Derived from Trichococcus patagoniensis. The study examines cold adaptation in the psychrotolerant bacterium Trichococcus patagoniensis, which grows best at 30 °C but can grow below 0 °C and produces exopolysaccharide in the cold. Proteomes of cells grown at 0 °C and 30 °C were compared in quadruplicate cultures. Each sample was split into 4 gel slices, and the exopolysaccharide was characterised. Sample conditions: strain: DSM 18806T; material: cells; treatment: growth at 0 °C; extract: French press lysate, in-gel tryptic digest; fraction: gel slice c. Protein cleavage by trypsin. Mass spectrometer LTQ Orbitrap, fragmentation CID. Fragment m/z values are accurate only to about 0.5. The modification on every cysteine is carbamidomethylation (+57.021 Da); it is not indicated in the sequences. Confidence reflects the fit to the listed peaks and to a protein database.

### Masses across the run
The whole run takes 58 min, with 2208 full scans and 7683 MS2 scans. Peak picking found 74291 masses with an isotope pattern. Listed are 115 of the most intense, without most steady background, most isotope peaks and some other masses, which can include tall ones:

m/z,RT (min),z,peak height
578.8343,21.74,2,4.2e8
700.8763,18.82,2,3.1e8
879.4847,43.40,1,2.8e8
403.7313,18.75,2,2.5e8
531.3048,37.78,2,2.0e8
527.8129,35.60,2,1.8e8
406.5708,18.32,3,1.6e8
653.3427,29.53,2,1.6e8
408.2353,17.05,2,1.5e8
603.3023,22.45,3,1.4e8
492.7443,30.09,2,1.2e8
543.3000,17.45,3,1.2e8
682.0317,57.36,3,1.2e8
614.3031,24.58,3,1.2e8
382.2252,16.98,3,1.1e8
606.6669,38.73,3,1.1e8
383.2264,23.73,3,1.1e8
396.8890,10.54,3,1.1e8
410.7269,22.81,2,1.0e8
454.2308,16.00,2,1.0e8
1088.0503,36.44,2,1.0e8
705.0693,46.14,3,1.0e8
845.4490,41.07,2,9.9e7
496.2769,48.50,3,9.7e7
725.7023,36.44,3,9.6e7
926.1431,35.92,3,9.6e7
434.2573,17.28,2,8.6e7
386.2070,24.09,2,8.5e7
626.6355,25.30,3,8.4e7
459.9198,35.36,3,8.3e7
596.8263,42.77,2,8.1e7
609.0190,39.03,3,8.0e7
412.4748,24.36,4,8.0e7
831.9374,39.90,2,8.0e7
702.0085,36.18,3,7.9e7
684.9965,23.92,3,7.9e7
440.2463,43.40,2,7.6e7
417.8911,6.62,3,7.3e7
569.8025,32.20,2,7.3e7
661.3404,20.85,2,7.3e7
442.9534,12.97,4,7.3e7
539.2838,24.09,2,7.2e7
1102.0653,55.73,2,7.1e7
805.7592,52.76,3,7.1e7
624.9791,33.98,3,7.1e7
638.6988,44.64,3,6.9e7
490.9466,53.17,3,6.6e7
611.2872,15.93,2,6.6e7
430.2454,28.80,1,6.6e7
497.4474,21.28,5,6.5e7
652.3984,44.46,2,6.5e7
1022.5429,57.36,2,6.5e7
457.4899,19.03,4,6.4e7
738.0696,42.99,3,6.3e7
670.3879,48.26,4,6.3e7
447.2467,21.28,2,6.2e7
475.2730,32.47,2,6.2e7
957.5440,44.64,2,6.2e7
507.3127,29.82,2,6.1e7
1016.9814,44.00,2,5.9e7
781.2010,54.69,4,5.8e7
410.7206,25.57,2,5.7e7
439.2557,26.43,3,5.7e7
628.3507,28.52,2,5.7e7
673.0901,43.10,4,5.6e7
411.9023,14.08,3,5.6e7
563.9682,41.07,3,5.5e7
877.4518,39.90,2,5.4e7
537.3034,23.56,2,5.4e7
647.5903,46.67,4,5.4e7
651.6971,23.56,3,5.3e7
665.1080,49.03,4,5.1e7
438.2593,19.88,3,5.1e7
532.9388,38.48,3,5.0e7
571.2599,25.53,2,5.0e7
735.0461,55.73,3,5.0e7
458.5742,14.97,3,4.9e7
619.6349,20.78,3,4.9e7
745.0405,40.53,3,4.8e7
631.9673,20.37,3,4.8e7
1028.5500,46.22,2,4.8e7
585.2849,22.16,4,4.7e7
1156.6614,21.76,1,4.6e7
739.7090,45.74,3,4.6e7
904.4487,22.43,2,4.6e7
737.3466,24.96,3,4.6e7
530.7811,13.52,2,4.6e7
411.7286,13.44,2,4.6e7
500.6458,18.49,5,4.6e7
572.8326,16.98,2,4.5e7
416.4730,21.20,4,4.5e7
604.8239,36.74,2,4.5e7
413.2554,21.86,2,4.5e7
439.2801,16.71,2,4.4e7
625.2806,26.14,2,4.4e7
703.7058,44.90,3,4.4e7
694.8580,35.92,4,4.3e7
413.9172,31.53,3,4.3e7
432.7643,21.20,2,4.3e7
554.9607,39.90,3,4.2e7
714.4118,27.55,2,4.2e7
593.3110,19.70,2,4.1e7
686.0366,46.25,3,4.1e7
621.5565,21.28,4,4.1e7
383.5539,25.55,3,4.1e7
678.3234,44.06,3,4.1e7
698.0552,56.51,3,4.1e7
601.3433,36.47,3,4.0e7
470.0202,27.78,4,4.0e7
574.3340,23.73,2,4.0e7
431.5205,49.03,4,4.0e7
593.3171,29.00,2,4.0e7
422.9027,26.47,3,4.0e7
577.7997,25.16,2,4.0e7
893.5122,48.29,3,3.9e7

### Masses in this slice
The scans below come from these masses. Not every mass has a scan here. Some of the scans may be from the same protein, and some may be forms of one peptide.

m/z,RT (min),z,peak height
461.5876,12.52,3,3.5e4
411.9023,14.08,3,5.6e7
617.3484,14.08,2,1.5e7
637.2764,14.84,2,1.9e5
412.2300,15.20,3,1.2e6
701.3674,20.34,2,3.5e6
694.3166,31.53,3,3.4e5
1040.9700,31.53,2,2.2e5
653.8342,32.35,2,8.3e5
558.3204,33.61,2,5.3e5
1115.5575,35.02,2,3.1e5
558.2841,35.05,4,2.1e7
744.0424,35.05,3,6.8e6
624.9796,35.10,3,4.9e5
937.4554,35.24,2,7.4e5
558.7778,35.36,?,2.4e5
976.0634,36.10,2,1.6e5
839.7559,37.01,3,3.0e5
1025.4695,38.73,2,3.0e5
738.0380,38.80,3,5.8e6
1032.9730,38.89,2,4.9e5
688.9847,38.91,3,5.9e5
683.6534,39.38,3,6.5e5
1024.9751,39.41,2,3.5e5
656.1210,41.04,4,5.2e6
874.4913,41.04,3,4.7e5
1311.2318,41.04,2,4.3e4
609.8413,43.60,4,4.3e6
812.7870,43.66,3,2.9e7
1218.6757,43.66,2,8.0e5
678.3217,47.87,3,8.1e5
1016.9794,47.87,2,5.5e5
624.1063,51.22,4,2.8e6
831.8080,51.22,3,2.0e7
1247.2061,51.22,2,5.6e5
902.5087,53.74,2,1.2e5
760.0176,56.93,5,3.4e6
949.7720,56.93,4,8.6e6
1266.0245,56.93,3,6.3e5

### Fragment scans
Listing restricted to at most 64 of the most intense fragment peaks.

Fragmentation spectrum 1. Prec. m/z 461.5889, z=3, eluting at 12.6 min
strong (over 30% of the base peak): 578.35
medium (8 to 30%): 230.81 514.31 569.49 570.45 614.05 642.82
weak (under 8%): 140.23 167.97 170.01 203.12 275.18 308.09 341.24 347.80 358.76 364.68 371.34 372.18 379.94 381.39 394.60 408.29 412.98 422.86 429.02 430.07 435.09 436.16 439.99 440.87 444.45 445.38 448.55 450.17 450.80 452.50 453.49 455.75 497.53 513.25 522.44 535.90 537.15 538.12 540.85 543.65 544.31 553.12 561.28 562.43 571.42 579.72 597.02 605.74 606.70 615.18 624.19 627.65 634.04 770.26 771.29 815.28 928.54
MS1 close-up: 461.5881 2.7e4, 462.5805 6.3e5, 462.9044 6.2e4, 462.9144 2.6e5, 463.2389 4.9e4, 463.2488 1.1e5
Putative IDs:
1. QIIAAHYQVDPK | 0.55
From: L-lactate dehydrogenase (C8U37_101210, A0A2T5IRB7), if the peptide is right
Annotation:
381.39: y10 3+
408.29: b4-H2O
455.75: precursor-H2O 3+
561.28: b10-H2O 2+
569.49: y5-NH3

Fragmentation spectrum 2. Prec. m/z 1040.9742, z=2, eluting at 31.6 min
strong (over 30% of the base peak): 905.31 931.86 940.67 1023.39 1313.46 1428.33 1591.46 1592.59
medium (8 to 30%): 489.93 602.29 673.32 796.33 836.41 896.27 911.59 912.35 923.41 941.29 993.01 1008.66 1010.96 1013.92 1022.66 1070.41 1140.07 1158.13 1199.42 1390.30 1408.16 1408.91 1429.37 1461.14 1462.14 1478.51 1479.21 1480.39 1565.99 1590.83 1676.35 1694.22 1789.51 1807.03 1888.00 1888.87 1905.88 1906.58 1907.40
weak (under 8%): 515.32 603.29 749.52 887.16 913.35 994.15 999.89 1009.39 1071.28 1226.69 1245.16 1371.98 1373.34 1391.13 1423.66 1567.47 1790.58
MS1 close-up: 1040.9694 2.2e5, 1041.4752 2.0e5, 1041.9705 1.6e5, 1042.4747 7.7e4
Putative IDs:
1. TVAW[+31.9898]YDNEM[+15.9949]SYASQLVR | 0.90
From: Glyceraldehyde-3-phosphate dehydrogenase (C8U37_105161, A0A2T5IN64)
Annotation:
489.93: b4
515.32: y4
602.29: y5
603.29: y5 13C
673.32: y6
796.33: y13 2+
836.41: y7
896.27: y14-H2O 2+
905.31: y14 2+
923.41: y8
931.86: y15-H2O 2+
940.67: y15 2+
1070.41: y9
1071.28: y9 13C
1158.13: b9
1199.42: y10
1245.16: b10
1313.46: y11
1390.30: b11-H2O
1391.13: b11-H2O 13C
1408.16: b11
1428.33: y12
1429.37: y12 13C
1479.21: b12
1480.39: b12 13C
1591.46: y13
1592.59: y13 13C
1789.51: b15-H2O
1906.58: b16
1907.40: b16 13C

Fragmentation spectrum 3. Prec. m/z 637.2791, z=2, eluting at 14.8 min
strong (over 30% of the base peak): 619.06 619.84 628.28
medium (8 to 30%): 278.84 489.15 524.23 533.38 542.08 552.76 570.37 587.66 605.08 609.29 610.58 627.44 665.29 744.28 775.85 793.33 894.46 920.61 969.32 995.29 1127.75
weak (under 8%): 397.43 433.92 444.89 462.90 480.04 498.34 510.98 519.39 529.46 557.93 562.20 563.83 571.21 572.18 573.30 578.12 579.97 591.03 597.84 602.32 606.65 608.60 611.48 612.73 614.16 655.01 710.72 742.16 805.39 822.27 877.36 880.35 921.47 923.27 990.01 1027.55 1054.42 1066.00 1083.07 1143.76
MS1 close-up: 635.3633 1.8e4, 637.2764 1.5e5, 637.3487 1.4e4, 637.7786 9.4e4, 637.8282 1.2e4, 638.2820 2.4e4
Putative IDs:
1. YDTTQGRFNGD | 0.99
From: Glyceraldehyde-3-phosphate dehydrogenase (C8U37_105161, A0A2T5IN64)
Annotation:
278.84: b2
498.34: y9 2+
609.29: b5
628.28: precursor-H2O 2+
665.29: y6
793.33: y7
805.39: b7-NH3
822.27: b7
877.36: y8-NH3
894.46: y8
969.32: b8
995.29: y9

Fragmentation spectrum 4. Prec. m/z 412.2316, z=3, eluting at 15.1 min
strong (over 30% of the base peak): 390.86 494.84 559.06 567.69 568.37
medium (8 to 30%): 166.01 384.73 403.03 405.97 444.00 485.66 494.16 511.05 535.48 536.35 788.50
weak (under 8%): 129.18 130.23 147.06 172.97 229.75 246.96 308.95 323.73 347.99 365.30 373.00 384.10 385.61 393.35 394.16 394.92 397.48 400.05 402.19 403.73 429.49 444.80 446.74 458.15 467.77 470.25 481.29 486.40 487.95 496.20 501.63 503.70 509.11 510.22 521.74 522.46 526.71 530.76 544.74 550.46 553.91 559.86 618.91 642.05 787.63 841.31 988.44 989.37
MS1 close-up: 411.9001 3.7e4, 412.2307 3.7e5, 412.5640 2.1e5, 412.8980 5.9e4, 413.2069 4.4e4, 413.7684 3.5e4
Putative IDs:
1. VM[+15.9949]TVGDKQ[+0.9840]LVK | 0.95
From: Glyceraldehyde-3-phosphate dehydrogenase (C8U37_105161, A0A2T5IN64)
Annotation:
147.06: y1
246.96: b2
347.99: b3
444.00: y8 2+
485.66: y9-H2O 2+
494.84: y9 2+
544.74: b10 2+
568.37: y10 2+
788.50: y7
988.44: y9
989.37: b9

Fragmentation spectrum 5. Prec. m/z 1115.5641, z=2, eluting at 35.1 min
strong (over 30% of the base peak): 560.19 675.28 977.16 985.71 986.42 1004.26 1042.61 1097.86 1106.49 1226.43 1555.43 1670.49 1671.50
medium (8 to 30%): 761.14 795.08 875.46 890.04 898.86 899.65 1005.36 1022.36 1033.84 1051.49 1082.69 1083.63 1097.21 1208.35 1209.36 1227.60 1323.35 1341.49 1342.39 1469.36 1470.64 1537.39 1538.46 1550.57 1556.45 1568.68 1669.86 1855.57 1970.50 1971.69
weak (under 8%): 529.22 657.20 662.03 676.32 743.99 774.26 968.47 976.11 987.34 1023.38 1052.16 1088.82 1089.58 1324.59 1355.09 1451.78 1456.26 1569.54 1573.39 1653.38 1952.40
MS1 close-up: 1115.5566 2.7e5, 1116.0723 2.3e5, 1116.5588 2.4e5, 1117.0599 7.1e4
Putative IDs:
1. FNGDVEVKDGFFTVN[+0.9840]GKDIK | 0.95
From: Glyceraldehyde-3-phosphate dehydrogenase (C8U37_105161, A0A2T5IN64)
Annotation:
560.19: y5
657.20: y6-H2O
662.03: b6
675.28: y6
676.32: y6 13C
743.99: b7-NH3
761.14: b7
774.26: y7
875.46: y8
898.86: y16 2+
985.71: b18 2+
1004.26: b9
1022.36: y9
1023.38: y9 13C
1042.61: b19 2+
1106.49: precursor-H2O 2+
1208.35: b11
1209.36: b11 13C
1226.43: y11
1227.60: y11 13C
1341.49: y12
1342.39: y12 13C
1550.57: y14-H2O
1555.43: b14
1556.45: b14 13C
1568.68: y14
1569.54: y14 13C
1670.49: b15
1671.50: b15 13C
1855.57: b17

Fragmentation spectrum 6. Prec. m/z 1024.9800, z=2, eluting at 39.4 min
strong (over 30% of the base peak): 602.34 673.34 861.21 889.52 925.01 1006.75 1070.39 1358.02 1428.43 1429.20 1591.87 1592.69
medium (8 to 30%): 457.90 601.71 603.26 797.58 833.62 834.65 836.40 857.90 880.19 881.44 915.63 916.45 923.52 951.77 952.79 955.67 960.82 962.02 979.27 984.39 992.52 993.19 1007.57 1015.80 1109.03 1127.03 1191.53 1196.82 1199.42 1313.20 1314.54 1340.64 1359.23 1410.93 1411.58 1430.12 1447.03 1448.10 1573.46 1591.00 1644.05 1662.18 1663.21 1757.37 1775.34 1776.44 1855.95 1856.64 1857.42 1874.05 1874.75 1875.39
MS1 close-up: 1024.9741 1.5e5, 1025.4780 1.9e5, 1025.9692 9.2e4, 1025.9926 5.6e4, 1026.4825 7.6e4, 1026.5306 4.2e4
Relative to scan 2, the neutral mass is about 31.99 Da lighter. Recurring here: scan 2's y5, y6, y7, y8, y9, y10, y12 and y13. Moved by the same mass, divided by the ion's charge: scan 2's b16 to 1874.75, y14 2+ to 889.52, y15 2+ to 925.01.
Putative IDs:
1. TVAWYDNEM[+15.9949]SYASQLVR | 0.99
From: Glyceraldehyde-3-phosphate dehydrogenase (C8U37_105161, A0A2T5IN64)
Annotation:
602.34: y5
673.34: y6
836.40: y7
889.52: y14 2+
923.52: y8
925.01: y15 2+
979.27: b8
1015.80: precursor-H2O 2+
1070.39: y9
1199.42: y10
1411.58: y12-NH3
1428.43: y12
1591.87: y13
1592.69: y13 13C
1856.64: b16-H2O
1874.75: b16

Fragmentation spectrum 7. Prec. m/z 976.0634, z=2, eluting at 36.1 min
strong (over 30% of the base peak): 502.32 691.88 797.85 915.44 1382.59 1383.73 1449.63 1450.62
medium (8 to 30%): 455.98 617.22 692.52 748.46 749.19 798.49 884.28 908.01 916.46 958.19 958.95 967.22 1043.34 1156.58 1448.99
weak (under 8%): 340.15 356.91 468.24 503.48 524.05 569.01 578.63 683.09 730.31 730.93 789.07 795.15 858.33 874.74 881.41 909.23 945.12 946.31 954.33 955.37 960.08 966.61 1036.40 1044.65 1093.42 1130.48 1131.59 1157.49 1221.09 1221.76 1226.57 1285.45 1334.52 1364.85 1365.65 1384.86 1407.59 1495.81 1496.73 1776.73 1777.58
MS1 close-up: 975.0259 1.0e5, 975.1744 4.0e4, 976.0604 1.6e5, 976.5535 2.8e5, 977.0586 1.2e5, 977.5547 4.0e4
Putative IDs:
1. AIGDVLPELKGKLDGAAQR | 0.99
From: Glyceraldehyde-3-phosphate dehydrogenase (C8U37_105161, A0A2T5IN64)
Annotation:
455.98: b5
502.32: y5
503.48: y5 13C
569.01: b6
578.63: y11 2+
617.22: y6
691.88: y13 2+
730.31: y7
748.46: y14 2+
795.15: b8
797.85: y15 2+
858.33: y8
884.28: y17 2+
915.44: y9
916.46: y9 13C
967.22: precursor-H2O 2+
1036.40: b10
1043.34: y10
1093.42: b11
1156.58: y11
1157.49: y11 13C
1221.76: b12
1285.45: y12
1334.52: b13
1365.65: y13-NH3
1382.59: y13
1383.73: y13 13C
1449.63: b14
1450.62: b14 13C
1495.81: y14
1496.73: y14 13C
1776.73: b18
1777.58: b18 13C

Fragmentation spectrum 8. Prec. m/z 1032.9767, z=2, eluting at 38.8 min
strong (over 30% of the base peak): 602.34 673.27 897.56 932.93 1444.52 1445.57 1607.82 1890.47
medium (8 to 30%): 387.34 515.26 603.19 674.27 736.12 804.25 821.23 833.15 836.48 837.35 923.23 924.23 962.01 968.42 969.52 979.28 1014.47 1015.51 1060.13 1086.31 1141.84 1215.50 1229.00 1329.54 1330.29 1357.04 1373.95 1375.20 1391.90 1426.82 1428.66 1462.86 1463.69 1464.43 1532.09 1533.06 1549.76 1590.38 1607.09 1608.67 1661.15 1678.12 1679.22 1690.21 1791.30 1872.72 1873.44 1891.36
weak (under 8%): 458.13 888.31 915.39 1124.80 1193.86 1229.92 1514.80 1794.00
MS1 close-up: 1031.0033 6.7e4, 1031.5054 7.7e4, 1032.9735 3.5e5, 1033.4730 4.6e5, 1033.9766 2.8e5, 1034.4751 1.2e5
Relative to scan 2, this peptide measures about 16.00 Da lighter. The peaks in common include scan 2's y4, y5, y6, y7 and y8. Moved by the same mass, divided by the ion's charge: scan 2's b12 to 1463.69, b16 to 1890.47, y14 2+ to 897.56, y15 2+ to 932.93.
Putative IDs:
1. TVAWYDNEM[+31.9898]SYASQLVR | 0.90
From: Glyceraldehyde-3-phosphate dehydrogenase (C8U37_105161, A0A2T5IN64)
Annotation:
387.34: y3
458.13: b4
515.26: y4
602.34: y5
673.27: y6
674.27: y6 13C
736.12: b6
804.25: y13 2+
833.15: b7-NH3
836.48: y7
837.35: y7 13C
888.31: y14-H2O 2+
897.56: y14 2+
923.23: y8
932.93: y15 2+
979.28: b8
1086.31: y9
1215.50: y10
1329.54: y11
1444.52: y12
1445.57: y12 13C
1463.69: b12
1607.82: y13
1608.67: y13 13C
1872.72: b16-H2O
1890.47: b16
1891.36: b16 13C

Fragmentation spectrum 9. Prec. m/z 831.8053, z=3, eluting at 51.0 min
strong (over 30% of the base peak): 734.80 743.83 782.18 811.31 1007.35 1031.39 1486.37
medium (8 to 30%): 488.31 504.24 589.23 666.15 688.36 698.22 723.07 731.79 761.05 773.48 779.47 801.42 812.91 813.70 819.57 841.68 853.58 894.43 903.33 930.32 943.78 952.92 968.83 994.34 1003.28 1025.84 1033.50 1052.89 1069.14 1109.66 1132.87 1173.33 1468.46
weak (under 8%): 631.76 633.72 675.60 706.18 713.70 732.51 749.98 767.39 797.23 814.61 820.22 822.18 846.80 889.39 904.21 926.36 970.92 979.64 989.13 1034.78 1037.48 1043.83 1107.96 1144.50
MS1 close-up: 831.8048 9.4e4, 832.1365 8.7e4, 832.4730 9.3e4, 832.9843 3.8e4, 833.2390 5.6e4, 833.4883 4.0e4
Putative IDs:
1. LDGAAQRVPVPTGSLTELVTVLEK | 0.99
From: Glyceraldehyde-3-phosphate dehydrogenase (C8U37_105161, A0A2T5IN64)
Annotation:
488.31: y4
504.24: b10 2+
589.23: y5
631.76: b13 2+
666.15: b14-H2O 2+
688.36: y6
731.79: b15 2+
734.80: y14-H2O 2+
743.83: y14 2+
773.48: b16-H2O 2+
782.18: b16 2+
801.42: y7
811.31: b8
841.68: y16 2+
846.80: b17 2+
894.43: b18-H2O 2+
903.33: b18 2+
930.32: y8
952.92: b19 2+
994.34: b20-H2O 2+
1003.28: b20 2+
1007.35: b10
1031.39: y9
1033.50: y19 2+
1052.89: b21 2+
1069.14: y20 2+
1109.66: b22 2+
1132.87: y22 2+
1144.50: y10
1486.37: y14

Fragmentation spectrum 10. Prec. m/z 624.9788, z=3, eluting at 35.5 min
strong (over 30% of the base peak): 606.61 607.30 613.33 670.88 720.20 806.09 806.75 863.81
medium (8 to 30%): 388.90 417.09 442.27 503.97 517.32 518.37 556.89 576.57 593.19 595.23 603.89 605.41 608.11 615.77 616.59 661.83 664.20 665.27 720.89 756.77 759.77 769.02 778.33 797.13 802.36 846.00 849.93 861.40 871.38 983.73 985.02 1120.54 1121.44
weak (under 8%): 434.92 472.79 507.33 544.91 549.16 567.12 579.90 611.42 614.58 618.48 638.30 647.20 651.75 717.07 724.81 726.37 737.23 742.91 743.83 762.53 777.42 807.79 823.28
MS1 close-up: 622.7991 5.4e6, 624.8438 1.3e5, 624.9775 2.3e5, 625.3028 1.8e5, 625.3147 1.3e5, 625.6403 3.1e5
Putative IDs:
1. FNGDVEVKDGFFTVNGK | 0.99
From: Glyceraldehyde-3-phosphate dehydrogenase (C8U37_105161, A0A2T5IN64)
Annotation:
417.09: y4 or b4-NH3
518.37: y5
556.89: y10 2+
606.61: y11 2+
665.27: y6
670.88: y12 2+
720.20: y13 2+ or b13-H2O 2+
778.33: b14 2+ or y14 2+
806.75: y15 2+
863.81: b16 2+ or y16 2+

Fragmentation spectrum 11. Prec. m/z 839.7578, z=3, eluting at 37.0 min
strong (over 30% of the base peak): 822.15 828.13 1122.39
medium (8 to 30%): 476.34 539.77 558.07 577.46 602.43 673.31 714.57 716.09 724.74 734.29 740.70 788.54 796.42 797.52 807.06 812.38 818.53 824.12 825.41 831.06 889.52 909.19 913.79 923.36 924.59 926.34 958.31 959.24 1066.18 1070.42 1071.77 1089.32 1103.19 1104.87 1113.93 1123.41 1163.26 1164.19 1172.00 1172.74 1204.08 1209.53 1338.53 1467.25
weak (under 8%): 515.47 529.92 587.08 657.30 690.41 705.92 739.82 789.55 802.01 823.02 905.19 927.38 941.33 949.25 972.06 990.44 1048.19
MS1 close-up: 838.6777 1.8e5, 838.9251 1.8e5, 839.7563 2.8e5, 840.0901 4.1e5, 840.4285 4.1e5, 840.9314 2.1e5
Compared with scan 6, the neutral mass is about 468.31 Da heavier. Recurring here: scan 6's y5, y6, y8, y9 and y14 2+.
Putative IDs:
1. QLVKTVAWYDNEM[+15.9949]SYASQLVR | 0.99
From: Glyceraldehyde-3-phosphate dehydrogenase (C8U37_105161, A0A2T5IN64)
Annotation:
515.47: y4
602.43: y5
657.30: y11 2+
673.31: y6
705.92: y12-H2O 2+
724.74: b12 2+
796.42: y13 2+
889.52: y14 2+
913.79: b15-H2O 2+
923.36: y8
926.34: b8
927.38: b8 13C
949.25: b16-H2O 2+
958.31: b16 2+
1066.18: b18 2+
1070.42: y9
1089.32: y18 2+ or b9
1122.39: b19 2+
1172.00: b20 2+

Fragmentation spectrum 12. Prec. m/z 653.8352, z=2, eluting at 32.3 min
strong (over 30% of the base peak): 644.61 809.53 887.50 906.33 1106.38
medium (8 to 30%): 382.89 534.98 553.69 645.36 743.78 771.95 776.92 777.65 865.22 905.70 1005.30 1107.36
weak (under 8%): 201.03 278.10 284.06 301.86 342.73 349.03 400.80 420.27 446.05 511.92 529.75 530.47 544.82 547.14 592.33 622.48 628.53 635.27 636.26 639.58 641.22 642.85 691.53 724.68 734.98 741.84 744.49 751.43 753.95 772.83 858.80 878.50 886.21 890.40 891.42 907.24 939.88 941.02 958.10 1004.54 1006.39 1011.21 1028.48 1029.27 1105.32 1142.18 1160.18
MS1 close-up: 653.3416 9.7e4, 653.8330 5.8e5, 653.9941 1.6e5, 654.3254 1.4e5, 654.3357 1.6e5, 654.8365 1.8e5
Putative IDs:
1. TVTVEEIN[+0.9840]AAMK | 0.99
From: Glyceraldehyde-3-phosphate dehydrogenase (C8U37_105161, A0A2T5IN64)
Annotation:
201.03: b2
278.10: y2
284.06: b3-H2O
301.86: b3
349.03: y3
382.89: b4-H2O
534.98: y5
553.69: y10 2+
641.22: b6-H2O
644.61: precursor-H2O 2+
771.95: b7
772.83: b7 13C
776.92: y7
887.50: b8
906.33: y8
907.24: y8 13C
1005.30: y9
1006.39: y9 13C
1011.21: b10-H2O
1106.38: y10
1107.36: y10 13C

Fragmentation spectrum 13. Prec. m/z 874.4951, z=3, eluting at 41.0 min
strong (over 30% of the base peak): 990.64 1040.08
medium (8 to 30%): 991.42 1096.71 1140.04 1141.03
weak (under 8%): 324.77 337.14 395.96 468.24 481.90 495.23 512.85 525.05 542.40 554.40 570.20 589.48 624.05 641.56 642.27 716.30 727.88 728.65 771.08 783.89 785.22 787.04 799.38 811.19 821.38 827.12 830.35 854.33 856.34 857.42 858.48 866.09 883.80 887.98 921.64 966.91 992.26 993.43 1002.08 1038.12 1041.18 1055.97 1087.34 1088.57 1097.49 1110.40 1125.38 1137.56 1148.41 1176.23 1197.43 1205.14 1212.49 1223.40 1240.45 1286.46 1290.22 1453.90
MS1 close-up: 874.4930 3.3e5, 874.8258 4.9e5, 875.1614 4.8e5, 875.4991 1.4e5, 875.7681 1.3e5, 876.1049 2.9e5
Putative IDs:
1. AAAESIVPNTTGAAKAIGDVLPELKGK | 0.90
From: Glyceraldehyde-3-phosphate dehydrogenase (C8U37_105161, A0A2T5IN64)
Annotation:
642.27: b7
990.64: y20 2+
1040.08: y21 2+
1096.71: y22 2+
1140.04: y23 2+
1240.45: y25 2+

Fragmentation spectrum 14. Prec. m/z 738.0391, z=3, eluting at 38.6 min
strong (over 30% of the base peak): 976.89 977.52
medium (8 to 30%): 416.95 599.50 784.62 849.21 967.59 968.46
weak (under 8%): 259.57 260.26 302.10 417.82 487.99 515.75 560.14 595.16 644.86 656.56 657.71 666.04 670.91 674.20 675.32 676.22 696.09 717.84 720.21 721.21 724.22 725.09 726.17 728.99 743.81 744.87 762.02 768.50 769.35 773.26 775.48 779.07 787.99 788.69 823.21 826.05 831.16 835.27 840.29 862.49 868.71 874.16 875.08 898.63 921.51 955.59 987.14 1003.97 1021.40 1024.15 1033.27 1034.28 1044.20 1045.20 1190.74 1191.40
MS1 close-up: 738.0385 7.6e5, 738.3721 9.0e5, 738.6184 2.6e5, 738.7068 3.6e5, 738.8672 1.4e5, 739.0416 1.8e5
Putative IDs:
1. FN[-17.0265]GDVEVKDGFFTVNGKDIK | 0.70
From: Glyceraldehyde-3-phosphate dehydrogenase (C8U37_105161, A0A2T5IN64), if the peptide is right
Annotation:
416.95: b4
417.82: b4 13C
560.14: y5
599.50: y16 3+
670.91: y12 2+
674.20: y6
675.32: y6 13C
720.21: b13 2+
773.26: y7
784.62: y14 2+
849.21: y15 2+
967.59: b18-H2O 2+
976.89: b18 2+
987.14: b9
1021.40: y9
1044.20: b10
1191.40: b11

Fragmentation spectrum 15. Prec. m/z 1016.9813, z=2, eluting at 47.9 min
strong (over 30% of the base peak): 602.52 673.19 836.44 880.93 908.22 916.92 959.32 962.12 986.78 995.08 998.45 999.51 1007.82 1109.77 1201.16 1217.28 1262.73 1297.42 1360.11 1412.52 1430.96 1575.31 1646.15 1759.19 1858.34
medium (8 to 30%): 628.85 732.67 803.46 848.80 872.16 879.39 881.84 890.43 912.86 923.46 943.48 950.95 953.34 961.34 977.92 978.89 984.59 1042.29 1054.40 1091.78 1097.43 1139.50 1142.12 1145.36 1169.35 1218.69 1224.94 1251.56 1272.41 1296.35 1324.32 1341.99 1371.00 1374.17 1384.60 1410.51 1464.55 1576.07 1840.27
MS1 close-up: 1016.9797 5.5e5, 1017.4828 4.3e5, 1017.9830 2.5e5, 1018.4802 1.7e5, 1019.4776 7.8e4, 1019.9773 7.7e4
Compared with scan 6, this peptide measures about 16.00 Da lighter. Shared peaks include scan 6's y6, y7 and y8. Moved by the same mass, divided by the ion's charge: scan 6's y9 to 1054.40, y12 to 1412.52, y15 2+ to 916.92.
Putative IDs:
1. TVAWYDNEMSYASQLVR | 0.99
From: Glyceraldehyde-3-phosphate dehydrogenase (C8U37_105161, A0A2T5IN64)
Annotation:
673.19: y6
836.44: y7
916.92: y15 2+
923.46: y8
961.34: b8-H2O
1007.82: precursor-H2O 2+
1054.40: y9
1169.35: a10
1297.42: y11
1412.52: y12
1575.31: y13

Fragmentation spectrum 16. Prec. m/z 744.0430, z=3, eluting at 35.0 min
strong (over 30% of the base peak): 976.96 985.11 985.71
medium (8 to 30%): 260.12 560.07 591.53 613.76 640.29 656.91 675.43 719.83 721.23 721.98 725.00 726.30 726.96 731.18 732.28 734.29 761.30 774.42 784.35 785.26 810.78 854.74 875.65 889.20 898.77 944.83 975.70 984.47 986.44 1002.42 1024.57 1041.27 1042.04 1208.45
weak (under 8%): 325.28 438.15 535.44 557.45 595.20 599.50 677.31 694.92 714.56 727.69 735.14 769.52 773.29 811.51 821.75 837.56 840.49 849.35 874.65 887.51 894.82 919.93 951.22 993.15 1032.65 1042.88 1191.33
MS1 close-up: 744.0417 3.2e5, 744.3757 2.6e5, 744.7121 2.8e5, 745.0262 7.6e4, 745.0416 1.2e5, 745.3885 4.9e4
The same neutral mass as scan 5, at another charge and at about the same time. Shared peaks include scan 5's b7, b11, y5, y6, y7, y8 and y16 2+.
Putative IDs:
1. FNGDVEVKDGFFTVN[+0.9840]GKDIK | 0.95
From: Glyceraldehyde-3-phosphate dehydrogenase (C8U37_105161, A0A2T5IN64)
Annotation:
260.12: y2
438.15: y8 2+
560.07: y5
613.76: y11 2+
675.43: y6
719.83: b13-H2O 2+
761.30: b7
769.52: b14-H2O 2+
774.42: y7
785.26: y14 2+
840.49: y15-H2O 2+
849.35: y15 2+
875.65: y8
889.20: b8
898.77: y16 2+
976.96: b18-H2O 2+
985.11: y18 2+
986.44: b9-H2O or b18 2+
1208.45: b11

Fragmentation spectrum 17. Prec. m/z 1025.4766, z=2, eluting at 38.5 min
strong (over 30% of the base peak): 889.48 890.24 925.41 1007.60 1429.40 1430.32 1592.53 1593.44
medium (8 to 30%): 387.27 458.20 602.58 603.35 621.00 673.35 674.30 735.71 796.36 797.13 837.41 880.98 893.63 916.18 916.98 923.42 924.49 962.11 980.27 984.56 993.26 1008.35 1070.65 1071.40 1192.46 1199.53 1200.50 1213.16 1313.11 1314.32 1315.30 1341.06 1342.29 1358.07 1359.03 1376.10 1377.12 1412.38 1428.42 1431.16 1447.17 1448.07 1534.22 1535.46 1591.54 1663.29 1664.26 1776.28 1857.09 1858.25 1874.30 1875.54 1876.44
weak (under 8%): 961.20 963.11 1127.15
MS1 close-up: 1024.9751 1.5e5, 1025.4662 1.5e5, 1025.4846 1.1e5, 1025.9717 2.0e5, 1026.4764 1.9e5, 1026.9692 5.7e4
Relative to scan 6, the neutral mass is about 0.99 Da heavier. The peaks in common include that scan's y6, y8, y10, y14 2+ and y15 2+.
Putative IDs:
1. TVAWYDN[+0.9840]EM[+15.9949]SYASQLVR | 0.60
2. TVAWYDNEM[+15.9949]SYASQ[+0.9840]LVR | 0.25
These differ only in where the modification sits.
From: Glyceraldehyde-3-phosphate dehydrogenase (C8U37_105161, A0A2T5IN64)
Annotation under the best match:
387.27: y3
458.20: b4
621.00: b5
673.35: y6
889.48: y14 2+
923.42: y8
925.41: y15 2+
962.11: b8-H2O
980.27: b8
1127.15: b9
1199.53: y10
1314.32: y11
1315.30: y11 13C
1412.38: y12-NH3
1429.40: y12
1430.32: y12 13C
1592.53: y13
1593.44: y13 13C
1663.29: b14
1664.26: b14 13C
1875.54: b16
1876.44: b16 13C

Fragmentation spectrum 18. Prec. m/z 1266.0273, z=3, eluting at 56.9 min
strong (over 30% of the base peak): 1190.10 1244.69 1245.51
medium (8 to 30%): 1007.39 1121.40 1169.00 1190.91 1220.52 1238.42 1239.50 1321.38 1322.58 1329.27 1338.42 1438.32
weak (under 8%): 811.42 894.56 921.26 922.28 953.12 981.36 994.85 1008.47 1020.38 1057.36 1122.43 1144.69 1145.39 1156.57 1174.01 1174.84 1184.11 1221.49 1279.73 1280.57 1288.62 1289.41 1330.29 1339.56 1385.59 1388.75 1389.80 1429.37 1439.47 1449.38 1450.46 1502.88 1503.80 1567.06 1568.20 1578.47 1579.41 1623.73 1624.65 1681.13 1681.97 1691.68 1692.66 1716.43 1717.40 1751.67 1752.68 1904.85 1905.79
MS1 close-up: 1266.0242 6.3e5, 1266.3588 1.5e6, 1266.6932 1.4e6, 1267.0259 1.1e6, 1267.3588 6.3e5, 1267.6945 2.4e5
Putative IDs:
1. LDGAAQRVPVPTGSLTELVTVLEKTVTVEEINAAM[+15.9949]K | 0.99
From: Glyceraldehyde-3-phosphate dehydrogenase (C8U37_105161, A0A2T5IN64)
Annotation:
811.42: b8
921.26: y8
922.28: y8 13C
1007.39: b10
1008.47: b10 13C
1020.38: y9
1121.40: y10
1122.43: y10 13C
1174.01: b23 2+
1190.10: y34 3+
1220.52: y11
1221.49: y11 13C
1238.42: b24 2+
1244.69: b13-H2O
1245.51: b13-H2O 13C
1288.62: b25 2+
1321.38: y12
1329.27: b26-H2O 2+
1338.42: b26 2+
1388.75: b27 2+
1438.32: b28 2+
1502.88: b29 2+
1623.73: b31 2+
1691.68: y15
1692.66: b17
1716.43: b33 2+
1904.85: b19
1905.79: b19 13C

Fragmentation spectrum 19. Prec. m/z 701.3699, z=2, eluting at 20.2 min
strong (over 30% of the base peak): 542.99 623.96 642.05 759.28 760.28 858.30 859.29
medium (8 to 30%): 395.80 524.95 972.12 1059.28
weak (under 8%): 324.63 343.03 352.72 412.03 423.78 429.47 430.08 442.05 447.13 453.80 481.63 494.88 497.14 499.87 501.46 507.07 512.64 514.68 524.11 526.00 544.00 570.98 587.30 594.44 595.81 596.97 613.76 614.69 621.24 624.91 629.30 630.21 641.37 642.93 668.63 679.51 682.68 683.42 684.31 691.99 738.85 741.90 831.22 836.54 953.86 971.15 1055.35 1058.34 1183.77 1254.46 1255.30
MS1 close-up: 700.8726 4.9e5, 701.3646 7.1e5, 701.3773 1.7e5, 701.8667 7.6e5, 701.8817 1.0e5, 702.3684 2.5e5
Putative IDs:
1. AAAESIVPN[+0.9840]TTGAAK | 0.65
2. AAAESIVPNTTGAAK via the M+1 peak | 0.25
A deamidated peptide is hard to tell from a heavier isotope of the unmodified one.
From: Glyceraldehyde-3-phosphate dehydrogenase (C8U37_105161, A0A2T5IN64)
Annotation under the best match:
343.03: b4
412.03: b5-H2O
524.95: b6-H2O
526.00: b6-H2O 13C
542.99: b6
544.00: b6 13C
623.96: b7-H2O
624.91: b7-H2O 13C
630.21: y13 2+
642.05: b7
642.93: b7 13C
760.28: y8
859.29: y9
972.12: y10
1059.28: y11
1255.30: b14

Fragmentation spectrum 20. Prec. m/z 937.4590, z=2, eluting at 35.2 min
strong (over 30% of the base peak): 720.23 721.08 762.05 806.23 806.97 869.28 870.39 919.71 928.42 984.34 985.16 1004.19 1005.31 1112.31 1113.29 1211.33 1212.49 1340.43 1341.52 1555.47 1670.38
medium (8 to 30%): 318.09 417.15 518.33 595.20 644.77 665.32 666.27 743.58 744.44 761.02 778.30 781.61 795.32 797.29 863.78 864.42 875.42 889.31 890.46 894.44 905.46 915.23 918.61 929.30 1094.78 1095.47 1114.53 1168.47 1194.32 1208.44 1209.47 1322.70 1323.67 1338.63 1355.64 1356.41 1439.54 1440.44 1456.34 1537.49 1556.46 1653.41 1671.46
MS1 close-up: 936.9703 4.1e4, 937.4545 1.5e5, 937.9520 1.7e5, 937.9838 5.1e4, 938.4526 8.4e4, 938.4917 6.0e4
Putative IDs:
1. FN[+0.9840]GDVEVKDGFFTVNGK | 0.75
From: Glyceraldehyde-3-phosphate dehydrogenase (C8U37_105161, A0A2T5IN64), if the peptide is right
Annotation:
318.09: y3
417.15: y4
665.32: y6
720.23: y13 2+
762.05: b7
797.29: y15-H2O 2+
806.23: y15 2+
863.78: y16 2+
869.28: y8
928.42: precursor-H2O 2+
984.34: y9
985.16: y9 13C
1005.31: b9
1112.31: y10
1194.32: y11-NH3
1209.47: b11
1211.33: y11
1212.49: y11 13C
1340.43: y12
1439.54: y13
1440.44: b13-NH3
1537.49: y14-NH3
1653.41: b15-NH3
1670.38: b15
1671.46: b15 13C

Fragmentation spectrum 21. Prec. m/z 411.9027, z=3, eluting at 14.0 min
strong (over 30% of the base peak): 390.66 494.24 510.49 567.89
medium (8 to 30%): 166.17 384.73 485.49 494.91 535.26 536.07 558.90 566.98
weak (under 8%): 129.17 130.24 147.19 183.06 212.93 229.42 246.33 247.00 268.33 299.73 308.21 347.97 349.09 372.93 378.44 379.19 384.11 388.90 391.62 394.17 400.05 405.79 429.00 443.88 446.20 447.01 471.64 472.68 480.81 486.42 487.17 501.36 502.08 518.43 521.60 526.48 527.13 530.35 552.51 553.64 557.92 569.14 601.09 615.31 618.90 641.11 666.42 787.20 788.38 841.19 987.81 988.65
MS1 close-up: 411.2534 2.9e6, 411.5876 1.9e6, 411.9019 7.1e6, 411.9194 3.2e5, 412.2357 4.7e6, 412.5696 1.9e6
Compared with scan 4, the neutral mass is about 0.99 Da lighter. The peaks in common include that scan's b2, y8 2+ and y10 2+.
Putative IDs:
1. VM[+15.9949]TVGDKQLVK | 0.99
From: Glyceraldehyde-3-phosphate dehydrogenase (C8U37_105161, A0A2T5IN64)
Annotation:
247.00: b2
308.21: y5 2+
394.17: y7 2+
443.88: y8 2+
447.01: b4
485.49: y9-H2O 2+ or b9-H2O 2+
487.17: y4
494.24: y9 2+
494.91: b9 2+
535.26: b10-H2O 2+
558.90: y10-H2O 2+
567.89: y10 2+
615.31: y5
787.20: y7
788.38: y7 13C

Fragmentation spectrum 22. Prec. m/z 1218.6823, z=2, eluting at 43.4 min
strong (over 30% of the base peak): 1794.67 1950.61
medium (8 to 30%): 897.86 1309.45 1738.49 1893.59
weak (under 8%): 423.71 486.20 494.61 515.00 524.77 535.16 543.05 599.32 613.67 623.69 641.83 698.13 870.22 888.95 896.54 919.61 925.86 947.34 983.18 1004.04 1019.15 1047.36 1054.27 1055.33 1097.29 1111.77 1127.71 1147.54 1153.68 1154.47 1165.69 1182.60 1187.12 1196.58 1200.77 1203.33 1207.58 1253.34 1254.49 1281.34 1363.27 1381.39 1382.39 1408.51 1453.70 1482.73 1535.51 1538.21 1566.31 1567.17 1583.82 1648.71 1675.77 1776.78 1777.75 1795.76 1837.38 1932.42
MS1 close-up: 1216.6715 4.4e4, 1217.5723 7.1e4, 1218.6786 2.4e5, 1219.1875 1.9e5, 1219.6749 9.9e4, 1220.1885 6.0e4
Against scan 13, the neutral mass is about 185.11 Da lighter. Moved by the same mass, divided by the ion's charge: scan 13's y20 2+ to 897.86 (y18 2+ here), y21 2+ to 947.34 (y19 2+ here), y23 2+ to 1047.36 (y21 2+ here), y25 2+ to 1147.54 (y23 2+ here).
Putative IDs:
1. AAAESIVPNTTGAAKAIGDVLPELK | 0.99
From: Glyceraldehyde-3-phosphate dehydrogenase (C8U37_105161, A0A2T5IN64)
Annotation:
524.77: b6-H2O
698.13: y6
870.22: y8
897.86: y18 2+
947.34: y19 2+
983.18: y9
1047.36: y21 2+
1054.27: y10
1055.33: y10 13C
1111.77: y22 2+
1147.54: y23 2+
1253.34: y12
1254.49: y12 13C
1381.39: y14
1738.49: b19
1794.67: y18
1795.76: y18 13C
1893.59: y19
1950.61: b21

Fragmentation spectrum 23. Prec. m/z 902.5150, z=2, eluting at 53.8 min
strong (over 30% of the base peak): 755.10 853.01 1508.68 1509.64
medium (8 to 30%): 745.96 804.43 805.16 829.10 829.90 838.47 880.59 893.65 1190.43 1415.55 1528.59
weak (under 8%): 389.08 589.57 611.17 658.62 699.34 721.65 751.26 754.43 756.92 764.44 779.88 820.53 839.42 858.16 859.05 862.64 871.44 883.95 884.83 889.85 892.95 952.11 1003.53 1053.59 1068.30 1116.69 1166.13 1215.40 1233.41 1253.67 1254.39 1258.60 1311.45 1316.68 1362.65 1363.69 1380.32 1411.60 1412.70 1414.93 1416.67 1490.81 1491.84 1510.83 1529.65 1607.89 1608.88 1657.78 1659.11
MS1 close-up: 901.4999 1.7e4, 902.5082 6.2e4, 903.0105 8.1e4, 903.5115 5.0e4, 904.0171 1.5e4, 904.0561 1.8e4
Putative IDs:
1. VPVPTGSLTELVTVLEK and a sodium ion in place of a proton (+21.982 Da), position not fixed by the fragments | 0.90
From: Glyceraldehyde-3-phosphate dehydrogenase (C8U37_105161, A0A2T5IN64)
Annotation:
389.08: y3
745.96: y14-H2O 2+
751.26: b8
755.10: y14 2+
804.43: y15 2+
853.01: y16 2+
893.65: precursor-H2O 2+
1003.53: b10
1053.59: y9
1215.40: b12
1253.67: y11
1316.68: b13
1411.60: y13
1412.70: y13 13C
1415.55: b14
1416.67: b14 13C
1490.81: y14-H2O
1491.84: y14-H2O 13C
1508.68: y14
1509.64: y14 13C
1528.59: b15
1529.65: b15 13C
1607.89: y15
1608.88: y15 13C
1657.78: b16

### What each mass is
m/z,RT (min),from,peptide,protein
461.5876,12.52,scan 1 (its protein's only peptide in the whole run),QIIAAHYQVDPK (uncertain),"L-lactate dehydrogenase (A0A2T5IRB7), if the peptide is right (rests on one peptide)"
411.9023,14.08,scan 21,VM[+15.9949]TVGDKQLVK,Glyceraldehyde-3-phosphate dehydrogenase (A0A2T5IN64)
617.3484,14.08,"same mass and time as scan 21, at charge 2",VM[+15.9949]TVGDKQLVK,Glyceraldehyde-3-phosphate dehydrogenase (A0A2T5IN64)
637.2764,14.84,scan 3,YDTTQGRFNGD,Glyceraldehyde-3-phosphate dehydrogenase (A0A2T5IN64)
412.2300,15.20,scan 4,VM[+15.9949]TVGDKQ[+0.9840]LVK,Glyceraldehyde-3-phosphate dehydrogenase (A0A2T5IN64)
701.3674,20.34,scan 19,AAAESIVPN[+0.9840]TTGAAK (uncertain),Glyceraldehyde-3-phosphate dehydrogenase (A0A2T5IN64)
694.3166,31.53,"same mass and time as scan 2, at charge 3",TVAW[+31.9898]YDNEM[+15.9949]SYASQLVR,Glyceraldehyde-3-phosphate dehydrogenase (A0A2T5IN64)
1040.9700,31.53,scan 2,TVAW[+31.9898]YDNEM[+15.9949]SYASQLVR,Glyceraldehyde-3-phosphate dehydrogenase (A0A2T5IN64)
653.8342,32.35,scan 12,TVTVEEIN[+0.9840]AAMK,Glyceraldehyde-3-phosphate dehydrogenase (A0A2T5IN64)
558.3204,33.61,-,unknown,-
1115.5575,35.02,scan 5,FNGDVEVKDGFFTVN[+0.9840]GKDIK,Glyceraldehyde-3-phosphate dehydrogenase (A0A2T5IN64)
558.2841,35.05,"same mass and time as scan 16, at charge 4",FNGDVEVKDGFFTVN[+0.9840]GKDIK,Glyceraldehyde-3-phosphate dehydrogenase (A0A2T5IN64)
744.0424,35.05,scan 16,FNGDVEVKDGFFTVN[+0.9840]GKDIK,Glyceraldehyde-3-phosphate dehydrogenase (A0A2T5IN64)
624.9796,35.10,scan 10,FNGDVEVKDGFFTVNGK,Glyceraldehyde-3-phosphate dehydrogenase (A0A2T5IN64)
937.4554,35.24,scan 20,FN[+0.9840]GDVEVKDGFFTVNGK (uncertain),"Glyceraldehyde-3-phosphate dehydrogenase (A0A2T5IN64), if the peptide is right"
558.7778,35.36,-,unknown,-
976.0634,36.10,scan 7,AIGDVLPELKGKLDGAAQR,Glyceraldehyde-3-phosphate dehydrogenase (A0A2T5IN64)
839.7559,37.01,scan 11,QLVKTVAWYDNEM[+15.9949]SYASQLVR,Glyceraldehyde-3-phosphate dehydrogenase (A0A2T5IN64)
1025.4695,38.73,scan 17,TVAWYDN[+0.9840]EM[+15.9949]SYASQLVR (site uncertain),Glyceraldehyde-3-phosphate dehydrogenase (A0A2T5IN64)
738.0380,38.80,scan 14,FN[-17.0265]GDVEVKDGFFTVNGKDIK (uncertain),"Glyceraldehyde-3-phosphate dehydrogenase (A0A2T5IN64), if the peptide is right"
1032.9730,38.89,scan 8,TVAWYDNEM[+31.9898]SYASQLVR,Glyceraldehyde-3-phosphate dehydrogenase (A0A2T5IN64)
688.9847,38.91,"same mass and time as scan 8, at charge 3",TVAWYDNEM[+31.9898]SYASQLVR,Glyceraldehyde-3-phosphate dehydrogenase (A0A2T5IN64)
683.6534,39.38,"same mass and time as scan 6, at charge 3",TVAWYDNEM[+15.9949]SYASQLVR,Glyceraldehyde-3-phosphate dehydrogenase (A0A2T5IN64)
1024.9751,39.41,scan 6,TVAWYDNEM[+15.9949]SYASQLVR,Glyceraldehyde-3-phosphate dehydrogenase (A0A2T5IN64)
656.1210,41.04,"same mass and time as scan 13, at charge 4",AAAESIVPNTTGAAKAIGDVLPELKGK,Glyceraldehyde-3-phosphate dehydrogenase (A0A2T5IN64)
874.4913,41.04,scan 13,AAAESIVPNTTGAAKAIGDVLPELKGK,Glyceraldehyde-3-phosphate dehydrogenase (A0A2T5IN64)
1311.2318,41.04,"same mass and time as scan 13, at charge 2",AAAESIVPNTTGAAKAIGDVLPELKGK,Glyceraldehyde-3-phosphate dehydrogenase (A0A2T5IN64)
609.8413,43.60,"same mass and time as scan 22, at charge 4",AAAESIVPNTTGAAKAIGDVLPELK,Glyceraldehyde-3-phosphate dehydrogenase (A0A2T5IN64)
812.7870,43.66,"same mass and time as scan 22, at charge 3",AAAESIVPNTTGAAKAIGDVLPELK,Glyceraldehyde-3-phosphate dehydrogenase (A0A2T5IN64)
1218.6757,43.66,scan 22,AAAESIVPNTTGAAKAIGDVLPELK,Glyceraldehyde-3-phosphate dehydrogenase (A0A2T5IN64)
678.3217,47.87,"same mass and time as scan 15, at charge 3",TVAWYDNEMSYASQLVR,Glyceraldehyde-3-phosphate dehydrogenase (A0A2T5IN64)
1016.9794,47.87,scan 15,TVAWYDNEMSYASQLVR,Glyceraldehyde-3-phosphate dehydrogenase (A0A2T5IN64)
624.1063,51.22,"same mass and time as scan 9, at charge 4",LDGAAQRVPVPTGSLTELVTVLEK,Glyceraldehyde-3-phosphate dehydrogenase (A0A2T5IN64)
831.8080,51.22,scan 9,LDGAAQRVPVPTGSLTELVTVLEK,Glyceraldehyde-3-phosphate dehydrogenase (A0A2T5IN64)
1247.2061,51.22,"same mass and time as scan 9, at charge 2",LDGAAQRVPVPTGSLTELVTVLEK,Glyceraldehyde-3-phosphate dehydrogenase (A0A2T5IN64)
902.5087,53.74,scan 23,VPVPTGSLTELVTVLEK with a sodium ion in place of a proton (+21.982 Da); the site is not settled,Glyceraldehyde-3-phosphate dehydrogenase (A0A2T5IN64)
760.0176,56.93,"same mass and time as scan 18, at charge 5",LDGAAQRVPVPTGSLTELVTVLEKTVTVEEINAAM[+15.9949]K,Glyceraldehyde-3-phosphate dehydrogenase (A0A2T5IN64)
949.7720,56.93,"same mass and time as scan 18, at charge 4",LDGAAQRVPVPTGSLTELVTVLEKTVTVEEINAAM[+15.9949]K,Glyceraldehyde-3-phosphate dehydrogenase (A0A2T5IN64)
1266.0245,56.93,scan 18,LDGAAQRVPVPTGSLTELVTVLEKTVTVEEINAAM[+15.9949]K,Glyceraldehyde-3-phosphate dehydrogenase (A0A2T5IN64)

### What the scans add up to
- Scans 2, 3, 4, 5, 6, 7, 8, 9, 10, 11, 12, 13, 15, 16, 17, 18, 19, 21, 22 and 23: 14 peptides of Glyceraldehyde-3-phosphate dehydrogenase (C8U37_105161, A0A2T5IN64). These scans cover residues 47-73, 201-263 and 298-325 of its 333 residues. Scans 14 and 20 may belong here too.